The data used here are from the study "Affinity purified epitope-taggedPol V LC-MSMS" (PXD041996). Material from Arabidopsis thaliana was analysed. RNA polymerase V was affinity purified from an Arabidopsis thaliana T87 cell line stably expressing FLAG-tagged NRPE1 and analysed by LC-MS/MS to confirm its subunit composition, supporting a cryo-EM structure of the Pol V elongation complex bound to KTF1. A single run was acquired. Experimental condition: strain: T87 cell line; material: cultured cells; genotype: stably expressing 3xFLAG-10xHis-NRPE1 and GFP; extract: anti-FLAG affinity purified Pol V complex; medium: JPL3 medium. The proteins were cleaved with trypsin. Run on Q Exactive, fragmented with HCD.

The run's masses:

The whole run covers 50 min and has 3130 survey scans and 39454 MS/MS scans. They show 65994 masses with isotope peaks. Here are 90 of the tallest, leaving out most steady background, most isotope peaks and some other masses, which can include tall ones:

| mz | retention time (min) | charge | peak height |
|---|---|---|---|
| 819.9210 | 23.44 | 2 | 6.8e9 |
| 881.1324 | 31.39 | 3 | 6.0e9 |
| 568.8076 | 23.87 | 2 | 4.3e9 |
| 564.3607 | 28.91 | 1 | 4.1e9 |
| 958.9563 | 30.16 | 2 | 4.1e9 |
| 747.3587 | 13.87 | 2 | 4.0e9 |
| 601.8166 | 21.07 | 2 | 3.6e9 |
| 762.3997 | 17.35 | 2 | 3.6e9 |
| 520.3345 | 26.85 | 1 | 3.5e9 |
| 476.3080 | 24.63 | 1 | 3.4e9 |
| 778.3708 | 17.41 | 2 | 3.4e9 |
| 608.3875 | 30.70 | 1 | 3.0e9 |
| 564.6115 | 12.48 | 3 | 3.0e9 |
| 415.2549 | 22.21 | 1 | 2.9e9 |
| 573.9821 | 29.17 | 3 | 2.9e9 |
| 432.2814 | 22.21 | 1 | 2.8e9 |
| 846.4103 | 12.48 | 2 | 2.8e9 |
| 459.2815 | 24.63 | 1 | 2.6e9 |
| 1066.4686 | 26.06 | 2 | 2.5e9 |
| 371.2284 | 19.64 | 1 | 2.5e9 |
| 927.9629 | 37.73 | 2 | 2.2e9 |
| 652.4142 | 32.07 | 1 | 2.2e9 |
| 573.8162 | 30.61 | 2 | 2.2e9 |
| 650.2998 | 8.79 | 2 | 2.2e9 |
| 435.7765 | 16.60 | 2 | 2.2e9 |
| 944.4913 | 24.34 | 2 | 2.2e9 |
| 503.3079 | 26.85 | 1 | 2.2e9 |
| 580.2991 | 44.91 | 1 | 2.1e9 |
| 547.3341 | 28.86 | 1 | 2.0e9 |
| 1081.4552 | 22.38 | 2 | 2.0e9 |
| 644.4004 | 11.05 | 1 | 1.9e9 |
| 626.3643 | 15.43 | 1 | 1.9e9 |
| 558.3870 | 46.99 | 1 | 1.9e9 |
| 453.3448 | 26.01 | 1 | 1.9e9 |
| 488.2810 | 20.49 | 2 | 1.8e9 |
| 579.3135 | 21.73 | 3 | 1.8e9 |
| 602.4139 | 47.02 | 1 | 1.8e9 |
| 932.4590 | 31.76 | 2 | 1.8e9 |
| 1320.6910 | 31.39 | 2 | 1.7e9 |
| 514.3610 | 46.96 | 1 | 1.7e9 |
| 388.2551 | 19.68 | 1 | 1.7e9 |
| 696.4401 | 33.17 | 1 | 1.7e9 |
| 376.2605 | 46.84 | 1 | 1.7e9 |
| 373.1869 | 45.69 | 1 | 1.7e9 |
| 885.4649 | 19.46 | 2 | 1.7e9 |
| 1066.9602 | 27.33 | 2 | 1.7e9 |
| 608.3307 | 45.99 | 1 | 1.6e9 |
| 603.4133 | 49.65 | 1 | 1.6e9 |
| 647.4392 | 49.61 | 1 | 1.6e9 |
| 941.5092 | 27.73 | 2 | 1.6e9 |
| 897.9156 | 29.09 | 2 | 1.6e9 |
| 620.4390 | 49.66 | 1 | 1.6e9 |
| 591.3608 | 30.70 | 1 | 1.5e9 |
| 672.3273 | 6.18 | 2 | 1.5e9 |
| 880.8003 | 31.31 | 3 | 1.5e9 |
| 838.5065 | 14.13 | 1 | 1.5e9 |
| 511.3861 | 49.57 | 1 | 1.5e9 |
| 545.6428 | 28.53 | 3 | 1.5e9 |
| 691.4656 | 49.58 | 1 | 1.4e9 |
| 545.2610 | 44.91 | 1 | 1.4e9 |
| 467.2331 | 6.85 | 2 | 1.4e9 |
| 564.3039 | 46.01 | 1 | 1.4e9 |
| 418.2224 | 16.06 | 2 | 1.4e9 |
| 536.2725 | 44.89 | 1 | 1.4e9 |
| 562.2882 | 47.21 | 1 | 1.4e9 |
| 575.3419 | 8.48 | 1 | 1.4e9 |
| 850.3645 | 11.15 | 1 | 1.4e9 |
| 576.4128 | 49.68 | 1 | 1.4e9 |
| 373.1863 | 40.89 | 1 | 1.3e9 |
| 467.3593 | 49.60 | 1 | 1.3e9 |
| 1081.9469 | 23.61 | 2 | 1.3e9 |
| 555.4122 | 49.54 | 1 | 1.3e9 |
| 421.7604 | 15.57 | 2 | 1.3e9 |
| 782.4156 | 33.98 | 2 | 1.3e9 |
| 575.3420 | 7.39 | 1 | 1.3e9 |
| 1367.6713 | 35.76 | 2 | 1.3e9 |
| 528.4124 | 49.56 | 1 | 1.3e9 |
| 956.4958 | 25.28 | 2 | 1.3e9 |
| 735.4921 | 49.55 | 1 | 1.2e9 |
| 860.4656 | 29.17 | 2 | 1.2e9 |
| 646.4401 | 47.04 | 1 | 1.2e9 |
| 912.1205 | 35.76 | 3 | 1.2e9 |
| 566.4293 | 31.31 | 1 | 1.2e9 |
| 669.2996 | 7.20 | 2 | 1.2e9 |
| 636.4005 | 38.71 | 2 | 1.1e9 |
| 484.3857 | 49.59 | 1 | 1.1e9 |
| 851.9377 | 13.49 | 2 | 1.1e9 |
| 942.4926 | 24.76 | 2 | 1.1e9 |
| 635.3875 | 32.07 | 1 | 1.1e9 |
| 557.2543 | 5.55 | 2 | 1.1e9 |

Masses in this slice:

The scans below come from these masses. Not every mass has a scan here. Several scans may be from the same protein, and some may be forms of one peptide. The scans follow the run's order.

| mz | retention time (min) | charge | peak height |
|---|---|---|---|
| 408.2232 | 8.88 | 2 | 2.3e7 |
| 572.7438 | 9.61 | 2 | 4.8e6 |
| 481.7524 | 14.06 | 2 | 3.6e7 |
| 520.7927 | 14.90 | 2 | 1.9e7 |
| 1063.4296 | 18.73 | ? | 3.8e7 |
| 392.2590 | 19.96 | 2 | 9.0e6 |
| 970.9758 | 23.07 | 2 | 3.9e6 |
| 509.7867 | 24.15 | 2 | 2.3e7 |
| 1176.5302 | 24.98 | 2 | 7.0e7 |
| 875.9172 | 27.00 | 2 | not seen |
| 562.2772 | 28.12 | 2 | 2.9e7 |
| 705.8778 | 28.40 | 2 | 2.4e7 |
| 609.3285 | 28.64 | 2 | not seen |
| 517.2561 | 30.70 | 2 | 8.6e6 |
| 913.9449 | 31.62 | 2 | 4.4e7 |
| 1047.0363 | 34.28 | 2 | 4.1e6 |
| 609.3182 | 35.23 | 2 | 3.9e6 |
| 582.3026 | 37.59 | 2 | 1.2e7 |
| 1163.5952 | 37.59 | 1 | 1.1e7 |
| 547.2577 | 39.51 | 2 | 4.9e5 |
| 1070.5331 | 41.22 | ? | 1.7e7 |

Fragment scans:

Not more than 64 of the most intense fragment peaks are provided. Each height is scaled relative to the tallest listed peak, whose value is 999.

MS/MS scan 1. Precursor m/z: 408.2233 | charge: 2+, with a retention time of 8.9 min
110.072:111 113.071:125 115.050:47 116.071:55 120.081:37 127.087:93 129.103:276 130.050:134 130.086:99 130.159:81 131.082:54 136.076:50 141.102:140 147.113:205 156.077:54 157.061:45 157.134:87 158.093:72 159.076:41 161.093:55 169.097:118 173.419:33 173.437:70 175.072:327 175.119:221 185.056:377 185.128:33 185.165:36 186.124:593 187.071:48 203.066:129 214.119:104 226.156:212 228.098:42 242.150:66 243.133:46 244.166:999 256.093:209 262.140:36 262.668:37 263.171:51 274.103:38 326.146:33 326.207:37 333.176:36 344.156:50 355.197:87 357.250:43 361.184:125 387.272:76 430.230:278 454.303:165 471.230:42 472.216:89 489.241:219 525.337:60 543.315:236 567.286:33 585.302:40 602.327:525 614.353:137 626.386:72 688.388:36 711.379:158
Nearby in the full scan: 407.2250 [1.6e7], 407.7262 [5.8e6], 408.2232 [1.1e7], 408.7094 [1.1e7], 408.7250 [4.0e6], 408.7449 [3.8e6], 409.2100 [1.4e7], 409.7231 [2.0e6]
Peptide: NVLQGER
Probability correct: 95%
Next best: n/a
Fragment assignments: 175.119: y_1, 361.184: y_3, 489.241: y_4, 602.327: y_5, 214.119: b_2, 158.093: y_1-NH3, 344.156: y_3-NH3, 471.230: y_4-H2O, 472.216: y_4-NH3, 585.302: y_5-NH3, 186.124: a_2

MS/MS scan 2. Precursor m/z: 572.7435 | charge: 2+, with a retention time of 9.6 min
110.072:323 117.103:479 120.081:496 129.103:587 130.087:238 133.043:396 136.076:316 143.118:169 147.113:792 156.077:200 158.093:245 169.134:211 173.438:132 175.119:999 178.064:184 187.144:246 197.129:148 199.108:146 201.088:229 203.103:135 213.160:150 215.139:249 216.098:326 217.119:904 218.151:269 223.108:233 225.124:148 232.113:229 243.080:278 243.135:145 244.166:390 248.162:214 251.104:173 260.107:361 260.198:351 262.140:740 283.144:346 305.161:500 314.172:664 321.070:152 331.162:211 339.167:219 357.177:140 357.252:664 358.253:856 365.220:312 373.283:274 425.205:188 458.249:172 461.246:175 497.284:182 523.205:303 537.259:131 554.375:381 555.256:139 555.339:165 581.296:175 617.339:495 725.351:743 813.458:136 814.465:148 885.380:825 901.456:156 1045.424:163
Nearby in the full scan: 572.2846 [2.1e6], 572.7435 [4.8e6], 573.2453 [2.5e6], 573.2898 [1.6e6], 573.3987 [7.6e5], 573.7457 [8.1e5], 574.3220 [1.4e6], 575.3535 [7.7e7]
Peptide: VC[Carbamidomethyl]C[Carbamidomethyl]GSSEFAK
Probability correct: 99%
Next best: n/a
Fragment assignments: 147.113: y_1, 218.151: y_2, 365.220: y_3, 581.296: y_5, 725.351: y_7, 885.380: y_8, 523.205: y_9 2+, 260.107: b_2, 129.103: y_1-H2O, 130.087: y_1-NH3, 232.113: a_2, 120.081: imm(F), 133.043: imm(C(cam))

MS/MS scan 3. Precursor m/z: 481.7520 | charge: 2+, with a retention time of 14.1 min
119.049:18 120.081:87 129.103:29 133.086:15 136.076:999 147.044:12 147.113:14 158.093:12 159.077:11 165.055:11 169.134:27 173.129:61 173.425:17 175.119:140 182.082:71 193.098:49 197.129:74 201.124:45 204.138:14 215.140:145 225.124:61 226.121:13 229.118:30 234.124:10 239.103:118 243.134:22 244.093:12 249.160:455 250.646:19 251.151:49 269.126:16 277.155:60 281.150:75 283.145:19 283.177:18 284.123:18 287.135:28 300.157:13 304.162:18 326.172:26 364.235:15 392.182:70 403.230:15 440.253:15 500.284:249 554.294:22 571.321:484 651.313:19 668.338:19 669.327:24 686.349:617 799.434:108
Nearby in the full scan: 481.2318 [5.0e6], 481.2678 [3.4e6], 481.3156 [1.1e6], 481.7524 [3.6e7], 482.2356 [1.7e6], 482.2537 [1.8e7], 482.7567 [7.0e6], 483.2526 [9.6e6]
Peptide: YLDAPVER
Probability correct: 99%
Next best: n/a
Fragment assignments: 175.119: y_1, 304.162: y_2, 403.230: y_3, 500.284: y_4, 250.646: y_4 2+, 571.321: y_5, 686.349: y_6, 799.434: y_7, 277.155: b_2, 392.182: b_3, 158.093: y_1-NH3, 287.135: y_2-NH3, 554.294: y_5-NH3, 668.338: y_6-H2O, 669.327: y_6-NH3, 249.160: a_2, 169.134: internal PV-CO, 197.129: internal PV, 201.124: internal LD-CO, 229.118: internal LD, 284.123: internal DAP, 300.157: internal LDA, 326.172: internal PVE, 136.076: imm(Y)

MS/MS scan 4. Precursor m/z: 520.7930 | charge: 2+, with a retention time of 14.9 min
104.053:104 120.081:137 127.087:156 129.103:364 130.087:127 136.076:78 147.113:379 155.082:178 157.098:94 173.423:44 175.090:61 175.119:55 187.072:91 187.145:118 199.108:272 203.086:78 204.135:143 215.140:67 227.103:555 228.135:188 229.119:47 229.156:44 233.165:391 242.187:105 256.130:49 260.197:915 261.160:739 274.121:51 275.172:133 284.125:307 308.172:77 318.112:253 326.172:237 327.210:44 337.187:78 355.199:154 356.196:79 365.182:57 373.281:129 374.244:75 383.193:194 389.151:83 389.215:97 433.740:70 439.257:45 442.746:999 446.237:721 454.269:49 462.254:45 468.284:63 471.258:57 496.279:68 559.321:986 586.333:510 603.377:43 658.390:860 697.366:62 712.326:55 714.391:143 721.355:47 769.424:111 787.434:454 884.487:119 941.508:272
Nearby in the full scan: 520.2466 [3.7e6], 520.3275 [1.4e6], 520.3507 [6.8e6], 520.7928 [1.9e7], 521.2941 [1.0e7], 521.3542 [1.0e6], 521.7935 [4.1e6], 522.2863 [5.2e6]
Peptide: VGPEVLGNAGK
Probability correct: 99%
Next best: n/a
Fragment assignments: 147.113: y_1, 204.135: y_2, 275.172: y_3, 389.215: y_4, 446.237: y_5, 559.321: y_6, 658.390: y_7, 787.434: y_8, 884.487: y_9, 442.746: y_9 2+, 941.508: y_10, 471.258: y_10 2+, 157.098: b_2, 383.193: b_4, 130.087: y_1-NH3, 769.424: y_8-H2O, 433.740: y_9-H2O 2+, 462.254: y_10-H2O 2+, 365.182: b_4-H2O, 129.103: a_2, 355.199: a_4, 127.087: internal GP-CO, 155.082: internal GP, 199.108: internal PE-CO, 227.103: internal PE, 229.119: internal EV, 284.125: internal GPE, 326.172: internal PEV, 356.196: internal LGNA, 439.257: internal PEVL, 496.279: internal PEVLG

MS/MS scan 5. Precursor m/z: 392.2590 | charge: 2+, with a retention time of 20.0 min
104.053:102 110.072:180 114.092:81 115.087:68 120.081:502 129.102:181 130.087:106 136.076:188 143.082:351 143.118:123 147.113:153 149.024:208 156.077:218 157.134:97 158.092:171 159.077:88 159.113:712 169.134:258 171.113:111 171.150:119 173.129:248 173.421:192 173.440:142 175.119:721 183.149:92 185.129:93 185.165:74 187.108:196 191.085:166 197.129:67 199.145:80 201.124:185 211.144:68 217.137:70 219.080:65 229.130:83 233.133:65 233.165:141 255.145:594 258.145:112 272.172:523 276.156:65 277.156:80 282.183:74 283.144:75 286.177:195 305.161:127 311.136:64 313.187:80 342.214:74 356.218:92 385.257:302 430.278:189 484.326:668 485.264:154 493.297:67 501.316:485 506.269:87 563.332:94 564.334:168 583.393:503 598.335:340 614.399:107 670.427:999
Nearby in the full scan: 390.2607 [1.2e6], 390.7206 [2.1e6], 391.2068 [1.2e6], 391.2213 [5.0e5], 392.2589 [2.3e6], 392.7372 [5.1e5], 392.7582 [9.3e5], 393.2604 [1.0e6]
Peptide: LSVVPIR
Probability correct: 95%
Next best: n/a
Fragment assignments: 175.119: y_1, 385.257: y_3, 484.326: y_4, 583.393: y_5, 670.427: y_6, 201.124: b_2, 158.092: y_1-NH3, 282.183: b_3-H2O, 173.129: a_2, 286.177: internal SVV

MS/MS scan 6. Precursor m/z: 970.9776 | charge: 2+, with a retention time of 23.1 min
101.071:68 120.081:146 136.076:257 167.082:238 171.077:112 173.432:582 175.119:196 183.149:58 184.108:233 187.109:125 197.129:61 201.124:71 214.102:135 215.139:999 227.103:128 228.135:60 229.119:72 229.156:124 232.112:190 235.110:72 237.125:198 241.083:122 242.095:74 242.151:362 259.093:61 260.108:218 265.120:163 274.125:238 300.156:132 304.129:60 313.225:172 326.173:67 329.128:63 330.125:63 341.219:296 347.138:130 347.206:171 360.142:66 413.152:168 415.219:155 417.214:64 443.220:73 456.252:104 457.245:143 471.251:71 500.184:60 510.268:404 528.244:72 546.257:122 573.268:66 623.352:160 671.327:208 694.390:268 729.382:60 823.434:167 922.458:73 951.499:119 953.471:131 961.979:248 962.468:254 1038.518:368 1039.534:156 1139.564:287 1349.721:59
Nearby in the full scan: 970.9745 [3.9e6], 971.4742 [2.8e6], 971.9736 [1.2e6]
Peptide: QMSTSGPLTSQEAIYTAR
Probability correct: 99%
Next best: n/a
Fragment assignments: 175.119: y_1, 347.206: y_3, 510.268: y_4, 623.352: y_5, 694.390: y_6, 823.434: y_7, 951.499: y_8, 1038.518: y_9, 1139.564: y_10, 1349.721: y_12, 260.108: b_2, 347.138: b_3, 242.095: b_2-H2O, 329.128: b_3-H2O, 101.071: a_1, 232.112: a_2, 961.979: parent-H2O 2+, 962.468: parent-NH3 2+, 136.076: imm(Y)

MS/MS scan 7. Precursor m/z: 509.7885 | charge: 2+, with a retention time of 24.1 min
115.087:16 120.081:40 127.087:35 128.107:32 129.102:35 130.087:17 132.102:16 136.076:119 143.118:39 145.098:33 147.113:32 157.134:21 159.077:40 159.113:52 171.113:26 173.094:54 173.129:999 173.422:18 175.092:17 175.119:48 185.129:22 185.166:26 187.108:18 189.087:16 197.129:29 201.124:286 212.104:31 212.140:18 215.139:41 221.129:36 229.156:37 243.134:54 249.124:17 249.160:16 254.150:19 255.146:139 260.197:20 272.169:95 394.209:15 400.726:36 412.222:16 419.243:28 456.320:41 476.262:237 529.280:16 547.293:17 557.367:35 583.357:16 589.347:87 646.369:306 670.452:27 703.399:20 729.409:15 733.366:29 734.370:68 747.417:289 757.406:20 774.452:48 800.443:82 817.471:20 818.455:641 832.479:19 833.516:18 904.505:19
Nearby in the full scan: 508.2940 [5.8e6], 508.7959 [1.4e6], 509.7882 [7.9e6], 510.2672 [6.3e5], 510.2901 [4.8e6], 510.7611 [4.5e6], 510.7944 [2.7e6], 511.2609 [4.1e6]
Peptide: SIATGLGFPR
Probability correct: 99%
Next best: n/a
Fragment assignments: 175.119: y_1, 272.169: y_2, 419.243: y_3, 476.262: y_4, 589.347: y_5, 646.369: y_6, 818.455: y_8, 201.124: b_2, 255.146: y_2-NH3, 729.409: y_7-H2O, 800.443: y_8-H2O, 400.726: y_8-H2O 2+, 254.150: b_3-H2O, 412.222: b_5-H2O, 173.129: a_2, 143.118: internal GL-CO, 145.098: internal AT-CO, 157.134: internal IA-CO, 159.077: internal TG, 171.113: internal GL, 173.094: internal AT, 185.129: internal IA, 120.081: imm(F)

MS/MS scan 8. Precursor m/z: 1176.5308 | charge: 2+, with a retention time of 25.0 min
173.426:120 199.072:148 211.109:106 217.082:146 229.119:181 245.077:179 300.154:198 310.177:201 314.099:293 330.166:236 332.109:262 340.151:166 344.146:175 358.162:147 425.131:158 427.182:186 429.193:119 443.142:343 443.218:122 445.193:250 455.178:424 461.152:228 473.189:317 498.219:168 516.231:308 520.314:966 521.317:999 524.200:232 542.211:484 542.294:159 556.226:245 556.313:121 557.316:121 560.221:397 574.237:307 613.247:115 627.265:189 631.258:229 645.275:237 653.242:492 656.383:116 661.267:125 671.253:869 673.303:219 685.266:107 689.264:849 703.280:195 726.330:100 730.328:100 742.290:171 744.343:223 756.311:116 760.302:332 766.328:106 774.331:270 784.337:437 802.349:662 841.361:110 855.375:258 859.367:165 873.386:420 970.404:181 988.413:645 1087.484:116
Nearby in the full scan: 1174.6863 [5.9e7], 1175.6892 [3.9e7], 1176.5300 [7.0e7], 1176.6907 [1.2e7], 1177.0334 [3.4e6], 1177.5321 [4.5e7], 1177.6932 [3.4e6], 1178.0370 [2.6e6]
Peptide: EVEDSELADVAAVSAGNNYEVGN
Probability correct: 90%
Next best: n/a
Fragment assignments: 229.119: b_2, 358.162: b_3, 473.189: b_4, 560.221: b_5, 689.264: b_6, 802.349: b_7, 873.386: b_8, 988.413: b_9, 1087.484: b_10, 211.109: b_2-H2O, 340.151: b_3-H2O, 455.178: b_4-H2O, 542.211: b_5-H2O, 671.253: b_6-H2O, 784.337: b_7-H2O, 855.375: b_8-H2O, 970.404: b_9-H2O, 330.166: a_3, 445.193: a_4, 661.267: a_6, 300.154: internal LAD, 314.099: internal EDS-H2O, 332.109: internal EDS, 344.146: internal VED, 461.152: internal EDSE

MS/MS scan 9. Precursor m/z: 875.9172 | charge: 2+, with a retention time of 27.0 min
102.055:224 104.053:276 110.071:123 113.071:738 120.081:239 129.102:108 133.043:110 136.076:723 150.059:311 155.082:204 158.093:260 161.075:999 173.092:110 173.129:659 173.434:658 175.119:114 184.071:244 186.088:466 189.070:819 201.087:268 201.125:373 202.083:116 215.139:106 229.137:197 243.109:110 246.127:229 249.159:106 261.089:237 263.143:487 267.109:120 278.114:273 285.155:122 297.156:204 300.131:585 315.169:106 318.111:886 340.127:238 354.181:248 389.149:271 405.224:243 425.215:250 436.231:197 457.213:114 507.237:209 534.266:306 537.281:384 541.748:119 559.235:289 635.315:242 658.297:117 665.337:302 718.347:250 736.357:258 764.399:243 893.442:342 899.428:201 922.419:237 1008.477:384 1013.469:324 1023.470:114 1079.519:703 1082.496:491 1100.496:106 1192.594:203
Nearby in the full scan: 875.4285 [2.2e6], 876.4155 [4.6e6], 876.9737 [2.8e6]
Peptide: NAGGVC[Carbamidomethyl]IADEVQTGFGR
Probability correct: 99%
Next best: n/a
Fragment assignments: 175.119: y_1, 436.231: y_4, 537.281: y_5, 665.337: y_6, 764.399: y_7, 893.442: y_8, 1008.477: y_9, 1079.519: y_10, 1192.594: y_11, 186.088: b_2, 243.109: b_3, 300.131: b_4, 559.235: b_6, 158.093: a_2, 285.155: internal AGGV, 102.055: imm(E), 120.081: imm(F), 133.043: imm(C(cam))

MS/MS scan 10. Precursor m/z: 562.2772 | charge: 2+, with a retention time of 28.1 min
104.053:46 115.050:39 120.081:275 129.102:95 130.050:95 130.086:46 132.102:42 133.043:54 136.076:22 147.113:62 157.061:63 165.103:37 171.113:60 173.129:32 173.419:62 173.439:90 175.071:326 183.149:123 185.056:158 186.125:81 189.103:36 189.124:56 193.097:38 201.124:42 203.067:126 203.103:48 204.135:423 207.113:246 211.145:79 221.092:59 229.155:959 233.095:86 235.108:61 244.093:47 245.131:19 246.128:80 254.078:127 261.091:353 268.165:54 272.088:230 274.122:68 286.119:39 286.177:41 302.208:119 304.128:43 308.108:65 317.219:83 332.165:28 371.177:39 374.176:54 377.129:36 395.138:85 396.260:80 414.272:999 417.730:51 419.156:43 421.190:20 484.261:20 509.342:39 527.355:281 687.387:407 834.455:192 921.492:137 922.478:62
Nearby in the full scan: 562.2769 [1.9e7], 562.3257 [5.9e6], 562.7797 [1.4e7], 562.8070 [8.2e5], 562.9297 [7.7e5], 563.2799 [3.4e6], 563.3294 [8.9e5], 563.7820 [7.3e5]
Peptide: DSSFC[Carbamidomethyl]LPIGK
Probability correct: 99%
Next best: n/a
Fragment assignments: 147.113: y_1, 204.135: y_2, 317.219: y_3, 414.272: y_4, 527.355: y_5, 687.387: y_6, 834.455: y_7, 417.730: y_7 2+, 921.492: y_8, 203.067: b_2, 129.102: y_1-H2O, 130.086: y_1-NH3, 186.125: y_2-H2O, 396.260: y_4-H2O, 185.056: b_2-H2O, 272.088: b_3-H2O, 419.156: b_4-H2O, 175.071: a_2, 171.113: internal IG, 183.149: internal LP-CO, 207.113: internal SF-CO, 211.145: internal LP, 235.108: internal SF, 246.128: internal C[Carbamidomethyl]L-CO, 268.165: internal PIG, 274.122: internal C[Carbamidomethyl]L, 308.108: internal FC[Carbamidomethyl], 371.177: internal C[Carbamidomethyl]LP, 377.129: internal SFC[Carbamidomethyl]-H2O, 395.138: internal SFC[Carbamidomethyl], 421.190: internal FC[Carbamidomethyl]L, 484.261: internal C[Carbamidomethyl]LPI, 120.081: imm(F), 133.043: imm(C(cam))

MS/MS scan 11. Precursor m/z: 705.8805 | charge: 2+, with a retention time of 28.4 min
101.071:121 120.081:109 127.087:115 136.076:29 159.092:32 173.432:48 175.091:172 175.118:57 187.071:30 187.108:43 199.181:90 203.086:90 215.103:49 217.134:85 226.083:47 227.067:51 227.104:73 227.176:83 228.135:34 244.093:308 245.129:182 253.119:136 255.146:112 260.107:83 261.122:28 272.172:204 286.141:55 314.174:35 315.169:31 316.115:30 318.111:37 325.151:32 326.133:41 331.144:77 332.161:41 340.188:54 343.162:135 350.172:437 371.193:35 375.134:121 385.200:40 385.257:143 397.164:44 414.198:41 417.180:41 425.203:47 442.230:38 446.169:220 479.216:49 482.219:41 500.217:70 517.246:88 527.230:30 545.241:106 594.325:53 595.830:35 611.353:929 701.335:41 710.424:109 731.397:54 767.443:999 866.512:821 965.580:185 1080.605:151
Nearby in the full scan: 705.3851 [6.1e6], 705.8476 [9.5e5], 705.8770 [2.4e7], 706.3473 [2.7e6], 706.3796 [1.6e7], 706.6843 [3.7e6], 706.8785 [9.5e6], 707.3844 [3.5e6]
Peptide: AMQDVVGVPEIPR
Probability correct: 90%
Next best: n/a
Fragment assignments: 175.118: y_1, 272.172: y_2, 385.257: y_3, 611.353: y_5, 710.424: y_6, 767.443: y_7, 866.512: y_8, 965.580: y_9, 1080.605: y_10, 203.086: b_2, 331.144: b_3, 446.169: b_4, 545.241: b_5, 701.335: b_7, 255.146: y_2-NH3, 594.325: y_5-NH3, 595.830: y_11-H2O 2+, 527.230: b_5-H2O, 175.091: a_2, 517.246: a_5, 187.108: internal DV-CO, 215.103: internal DV, 227.104: internal PE, 244.093: internal QD, 260.107: internal MQ, 314.174: internal DVV, 340.188: internal PEI, 343.162: internal QDV, 371.193: internal DVVG, 375.134: internal MQD, 442.230: internal QDVV, 101.071: imm(Q)

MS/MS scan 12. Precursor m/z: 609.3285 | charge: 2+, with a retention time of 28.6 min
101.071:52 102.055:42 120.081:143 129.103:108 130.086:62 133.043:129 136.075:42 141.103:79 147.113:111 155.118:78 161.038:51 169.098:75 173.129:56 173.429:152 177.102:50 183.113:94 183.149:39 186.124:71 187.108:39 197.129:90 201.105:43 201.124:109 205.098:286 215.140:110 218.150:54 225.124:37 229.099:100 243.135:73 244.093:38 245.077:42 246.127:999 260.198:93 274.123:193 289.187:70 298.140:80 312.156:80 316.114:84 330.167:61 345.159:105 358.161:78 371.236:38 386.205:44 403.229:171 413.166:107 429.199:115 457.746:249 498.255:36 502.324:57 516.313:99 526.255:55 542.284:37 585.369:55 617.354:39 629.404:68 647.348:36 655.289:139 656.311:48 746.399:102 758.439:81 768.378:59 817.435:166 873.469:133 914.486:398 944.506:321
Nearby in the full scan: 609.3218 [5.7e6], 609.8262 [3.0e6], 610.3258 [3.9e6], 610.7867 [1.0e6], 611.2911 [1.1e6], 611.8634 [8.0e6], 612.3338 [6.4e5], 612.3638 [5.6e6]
Peptide: FGVPAEDLELK
Probability correct: 99%
Next best: n/a
Fragment assignments: 147.113: y_1, 260.198: y_2, 502.324: y_4, 617.354: y_5, 746.399: y_6, 817.435: y_7, 914.486: y_8, 457.746: y_8 2+, 205.098: b_2, 129.103: y_1-H2O, 130.086: y_1-NH3, 177.102: a_2, 298.140: internal PAE, 316.114: internal AED, 358.161: internal EDL, 413.166: internal PAED, 429.199: internal AEDL, 526.255: internal PAEDL, 102.055: imm(E), 120.081: imm(F)

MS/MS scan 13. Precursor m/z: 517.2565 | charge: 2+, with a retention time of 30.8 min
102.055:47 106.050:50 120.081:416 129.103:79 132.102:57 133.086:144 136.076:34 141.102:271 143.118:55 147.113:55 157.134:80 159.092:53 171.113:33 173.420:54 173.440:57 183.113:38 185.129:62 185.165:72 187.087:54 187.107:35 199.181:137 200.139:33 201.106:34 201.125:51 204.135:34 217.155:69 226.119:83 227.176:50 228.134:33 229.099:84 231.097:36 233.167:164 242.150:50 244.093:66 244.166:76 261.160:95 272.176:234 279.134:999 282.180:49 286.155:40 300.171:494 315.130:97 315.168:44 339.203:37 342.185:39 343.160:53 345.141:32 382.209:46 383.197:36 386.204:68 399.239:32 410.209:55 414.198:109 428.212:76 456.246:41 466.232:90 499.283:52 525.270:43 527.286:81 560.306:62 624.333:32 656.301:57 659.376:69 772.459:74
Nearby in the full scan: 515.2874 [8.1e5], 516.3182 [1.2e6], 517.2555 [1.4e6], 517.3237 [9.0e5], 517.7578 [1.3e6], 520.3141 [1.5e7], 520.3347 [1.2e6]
Peptide: IAGADVPMPY
Probability correct: 99%
Next best: n/a
Fragment assignments: 279.134: y_2, 185.129: b_2, 242.150: b_3, 428.212: b_5, 527.286: b_6, 624.333: b_7, 410.209: b_5-H2O, 157.134: a_2, 244.093: internal GAD, 315.130: internal AGAD, 343.160: internal GADV, 136.076: imm(Y)

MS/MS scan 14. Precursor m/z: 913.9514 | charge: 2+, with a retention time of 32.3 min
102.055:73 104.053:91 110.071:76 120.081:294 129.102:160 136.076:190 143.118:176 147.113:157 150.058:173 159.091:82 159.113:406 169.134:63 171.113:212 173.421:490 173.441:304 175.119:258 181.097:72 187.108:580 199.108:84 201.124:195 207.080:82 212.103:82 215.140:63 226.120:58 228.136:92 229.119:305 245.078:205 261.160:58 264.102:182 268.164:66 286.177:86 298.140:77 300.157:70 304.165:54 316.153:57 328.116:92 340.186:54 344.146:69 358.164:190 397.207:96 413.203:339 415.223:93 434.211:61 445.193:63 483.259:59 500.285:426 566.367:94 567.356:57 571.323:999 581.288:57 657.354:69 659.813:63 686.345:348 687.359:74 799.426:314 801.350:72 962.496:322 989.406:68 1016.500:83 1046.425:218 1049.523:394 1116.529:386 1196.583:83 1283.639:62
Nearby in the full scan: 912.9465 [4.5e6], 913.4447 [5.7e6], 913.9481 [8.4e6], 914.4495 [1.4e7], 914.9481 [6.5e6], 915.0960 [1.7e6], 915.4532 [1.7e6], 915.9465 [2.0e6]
Against scan 3, the neutral mass is about 864.40 Da heavier. Shared peaks include that scan's y_1, y_2, y_4, y_5, y_6 and y_7.
Peptide: SVVEESFSYLDAPVER
Probability correct: 99%
Next best: n/a
Fragment assignments: 175.119: y_1, 304.165: y_2, 500.285: y_4, 571.323: y_5, 686.345: y_6, 799.426: y_7, 962.496: y_8, 1049.523: y_9, 1196.583: y_10, 1283.639: y_11, 187.108: b_2, 286.177: b_3, 415.223: b_4, 483.259: y_4-NH3, 268.164: b_3-H2O, 397.207: b_4-H2O, 159.113: a_2, 201.124: internal VE-CO, 229.119: internal VE, 300.157: internal LDA, 358.164: internal VEE, 445.193: internal VEES, 102.055: imm(E), 120.081: imm(F), 136.076: imm(Y)

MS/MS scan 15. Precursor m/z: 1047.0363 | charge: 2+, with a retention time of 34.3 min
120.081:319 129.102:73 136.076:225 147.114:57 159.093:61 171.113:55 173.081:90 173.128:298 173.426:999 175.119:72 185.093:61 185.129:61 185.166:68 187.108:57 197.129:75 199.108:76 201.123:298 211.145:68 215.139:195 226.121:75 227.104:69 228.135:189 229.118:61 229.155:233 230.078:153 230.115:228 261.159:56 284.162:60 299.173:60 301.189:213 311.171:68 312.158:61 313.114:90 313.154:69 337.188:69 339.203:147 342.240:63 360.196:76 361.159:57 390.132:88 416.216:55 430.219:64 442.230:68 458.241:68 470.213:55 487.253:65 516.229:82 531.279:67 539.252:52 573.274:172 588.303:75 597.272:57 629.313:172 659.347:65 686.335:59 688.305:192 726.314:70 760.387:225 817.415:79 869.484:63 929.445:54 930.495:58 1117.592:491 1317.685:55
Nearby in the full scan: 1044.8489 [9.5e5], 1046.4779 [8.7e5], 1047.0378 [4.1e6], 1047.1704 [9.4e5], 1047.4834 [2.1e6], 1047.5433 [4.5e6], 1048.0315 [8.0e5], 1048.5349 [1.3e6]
Peptide: SLTQTNMSLPFITATADGPK
Probability correct: 99%
Next best: n/a
Fragment assignments: 147.114: y_1, 301.189: y_3, 416.216: y_4, 487.253: y_5, 588.303: y_6, 760.387: y_8, 1117.592: y_11, 201.123: b_2, 531.279: b_5, 129.102: y_1-H2O, 284.162: b_3-H2O, 173.128: a_2, 120.081: imm(F)

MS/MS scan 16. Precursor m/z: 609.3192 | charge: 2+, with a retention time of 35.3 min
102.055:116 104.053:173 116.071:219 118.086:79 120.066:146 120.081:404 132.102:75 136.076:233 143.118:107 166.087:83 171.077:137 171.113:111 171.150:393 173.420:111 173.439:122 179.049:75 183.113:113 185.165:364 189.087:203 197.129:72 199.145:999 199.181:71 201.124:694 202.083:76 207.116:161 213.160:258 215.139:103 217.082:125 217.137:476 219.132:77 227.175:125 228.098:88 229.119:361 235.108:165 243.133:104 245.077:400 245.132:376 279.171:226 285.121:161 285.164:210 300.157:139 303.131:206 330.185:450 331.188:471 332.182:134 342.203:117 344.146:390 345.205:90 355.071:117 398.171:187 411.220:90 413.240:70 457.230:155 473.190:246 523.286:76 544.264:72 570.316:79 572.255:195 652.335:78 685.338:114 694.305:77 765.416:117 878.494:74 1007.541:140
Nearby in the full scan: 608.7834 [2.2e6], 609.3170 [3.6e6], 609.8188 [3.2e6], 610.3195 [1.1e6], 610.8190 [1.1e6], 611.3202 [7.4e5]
Peptide: DIDEVILVGGST
Probability correct: 99%
Next best: n/a
Fragment assignments: 120.066: y_1, 229.119: b_2, 344.146: b_3, 473.190: b_4, 572.255: b_5, 685.338: b_6, 102.055: y_1-H2O, 189.087: y_2-H2O, 303.131: y_4-H2O, 201.124: a_2, 544.264: a_5, 202.083: internal GGS, 342.203: internal EVI, 457.230: internal IDEV

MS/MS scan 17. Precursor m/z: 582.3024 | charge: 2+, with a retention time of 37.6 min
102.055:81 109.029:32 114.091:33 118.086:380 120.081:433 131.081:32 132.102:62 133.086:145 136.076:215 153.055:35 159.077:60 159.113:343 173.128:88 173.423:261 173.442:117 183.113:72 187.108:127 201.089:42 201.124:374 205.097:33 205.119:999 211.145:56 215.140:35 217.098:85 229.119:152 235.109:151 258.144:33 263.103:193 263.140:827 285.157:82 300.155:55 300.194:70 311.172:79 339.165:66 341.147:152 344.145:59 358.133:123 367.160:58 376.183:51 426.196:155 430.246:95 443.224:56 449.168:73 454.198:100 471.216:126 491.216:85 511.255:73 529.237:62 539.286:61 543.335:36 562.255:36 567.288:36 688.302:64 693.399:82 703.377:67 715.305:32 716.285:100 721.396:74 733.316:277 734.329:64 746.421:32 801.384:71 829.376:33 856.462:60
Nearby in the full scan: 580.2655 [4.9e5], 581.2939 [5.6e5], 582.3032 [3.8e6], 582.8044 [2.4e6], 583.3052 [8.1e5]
Peptide: FDIDANGILSV
Probability correct: 99%
Next best: n/a
Fragment assignments: 118.086: y_1, 205.119: y_2, 263.103: b_2, 376.183: b_3, 491.216: b_4, 562.255: b_5, 733.316: b_7, 187.108: y_2-H2O, 300.194: y_3-H2O, 715.305: b_7-H2O, 716.285: b_7-NH3, 829.376: b_8-NH3, 235.109: a_2, 285.157: internal NGI, 300.155: internal IDA, 344.145: internal DID, 358.133: internal DANG, 120.081: imm(F)

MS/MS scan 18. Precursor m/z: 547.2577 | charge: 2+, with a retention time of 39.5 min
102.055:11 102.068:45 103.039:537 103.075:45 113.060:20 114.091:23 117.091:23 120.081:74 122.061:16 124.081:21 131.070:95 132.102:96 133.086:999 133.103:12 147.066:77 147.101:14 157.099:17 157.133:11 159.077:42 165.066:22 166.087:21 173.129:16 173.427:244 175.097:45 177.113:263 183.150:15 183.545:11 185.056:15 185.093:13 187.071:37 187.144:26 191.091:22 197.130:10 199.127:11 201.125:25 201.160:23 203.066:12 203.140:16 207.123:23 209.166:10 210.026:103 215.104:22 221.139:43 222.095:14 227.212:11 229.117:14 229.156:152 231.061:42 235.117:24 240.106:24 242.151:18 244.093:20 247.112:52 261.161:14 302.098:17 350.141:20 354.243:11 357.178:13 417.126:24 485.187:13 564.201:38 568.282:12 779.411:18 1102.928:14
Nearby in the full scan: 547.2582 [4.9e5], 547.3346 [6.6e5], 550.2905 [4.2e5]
Peptide: DDADFLVDAL
Probability correct: 80%
Next best: n/a
Fragment assignments: 132.102: y_1, 203.140: y_2, 231.061: b_2, 302.098: b_3, 417.126: b_4, 564.201: b_5, 114.091: y_1-H2O, 203.066: a_2, 120.081: imm(F)

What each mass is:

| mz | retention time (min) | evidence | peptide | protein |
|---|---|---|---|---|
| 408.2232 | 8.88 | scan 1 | NVLQGER | HSP70-7 (or a close relative) |
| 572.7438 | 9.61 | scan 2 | VC[Carbamidomethyl]C[Carbamidomethyl]GSSEFAK | TTL |
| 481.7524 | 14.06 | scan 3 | YLDAPVER | PDH2 |
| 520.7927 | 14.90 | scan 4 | VGPEVLGNAGK | CPN60B3 |
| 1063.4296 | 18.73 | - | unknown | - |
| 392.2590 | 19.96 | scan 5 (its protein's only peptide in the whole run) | LSVVPIR | RPS2D (rests on one peptide) |
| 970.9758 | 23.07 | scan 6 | QMSTSGPLTSQEAIYTAR | TTL |
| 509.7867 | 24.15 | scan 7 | SIATGLGFPR | F3L24.22 |
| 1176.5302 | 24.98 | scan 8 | EVEDSELADVAAVSAGNNYEVGN | CPN60B3 |
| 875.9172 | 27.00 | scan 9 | NAGGVC[Carbamidomethyl]IADEVQTGFGR | AGT2 |
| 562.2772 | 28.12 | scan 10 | DSSFC[Carbamidomethyl]LPIGK | PDH2 |
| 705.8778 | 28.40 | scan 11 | AMQDVVGVPEIPR | hypothetical protein (A0A178UX40) |
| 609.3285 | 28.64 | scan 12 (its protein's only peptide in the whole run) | FGVPAEDLELK | At5g22100 (rests on one peptide) |
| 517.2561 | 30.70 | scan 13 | IAGADVPMPY | PDH2 |
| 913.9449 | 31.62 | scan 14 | SVVEESFSYLDAPVER | PDH2 |
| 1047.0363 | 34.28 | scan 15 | SLTQTNMSLPFITATADGPK | HSP70-7 (or a close relative) |
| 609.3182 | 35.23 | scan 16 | DIDEVILVGGST | HSP70-7 (or a close relative) |
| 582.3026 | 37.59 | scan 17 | FDIDANGILSV | HSP70-7 (or a close relative) |
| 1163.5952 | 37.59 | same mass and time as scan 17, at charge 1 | FDIDANGILSV | HSP70-7 (or a close relative) |
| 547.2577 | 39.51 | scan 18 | DDADFLVDAL (uncertain) | AGT2, if the peptide is right |
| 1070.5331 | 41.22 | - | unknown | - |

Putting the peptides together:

- Scans 1, 15, 16 and 17: 4 peptides of Heat shock 70 kDa protein 7, chloroplastic (HSP70-7, Q9LTX9). These scans cover residues 346-365, 404-415, 510-516 and 547-557 of its 718 residues. Each could also come from a close relative.
- Scans 2 and 6: 2 peptides of Uric acid degradation bifunctional protein TTL (TTL, Q9LVM5). These scans cover residues 12-39 of its 324 residues.
- Scans 3, 10, 13 and 14: 4 peptides of Pyruvate dehydrogenase E1 component subunit beta-1, mitochondrial (PDH2, Q38799). These scans cover residues 221-230 and 311-336 of its 363 residues.
- Scans 4 and 8: 2 peptides of Chaperonin 60 subunit beta 3, chloroplastic (CPN60B3, C0Z361). These scans cover residues 188-210 and 362-372 of its 597 residues.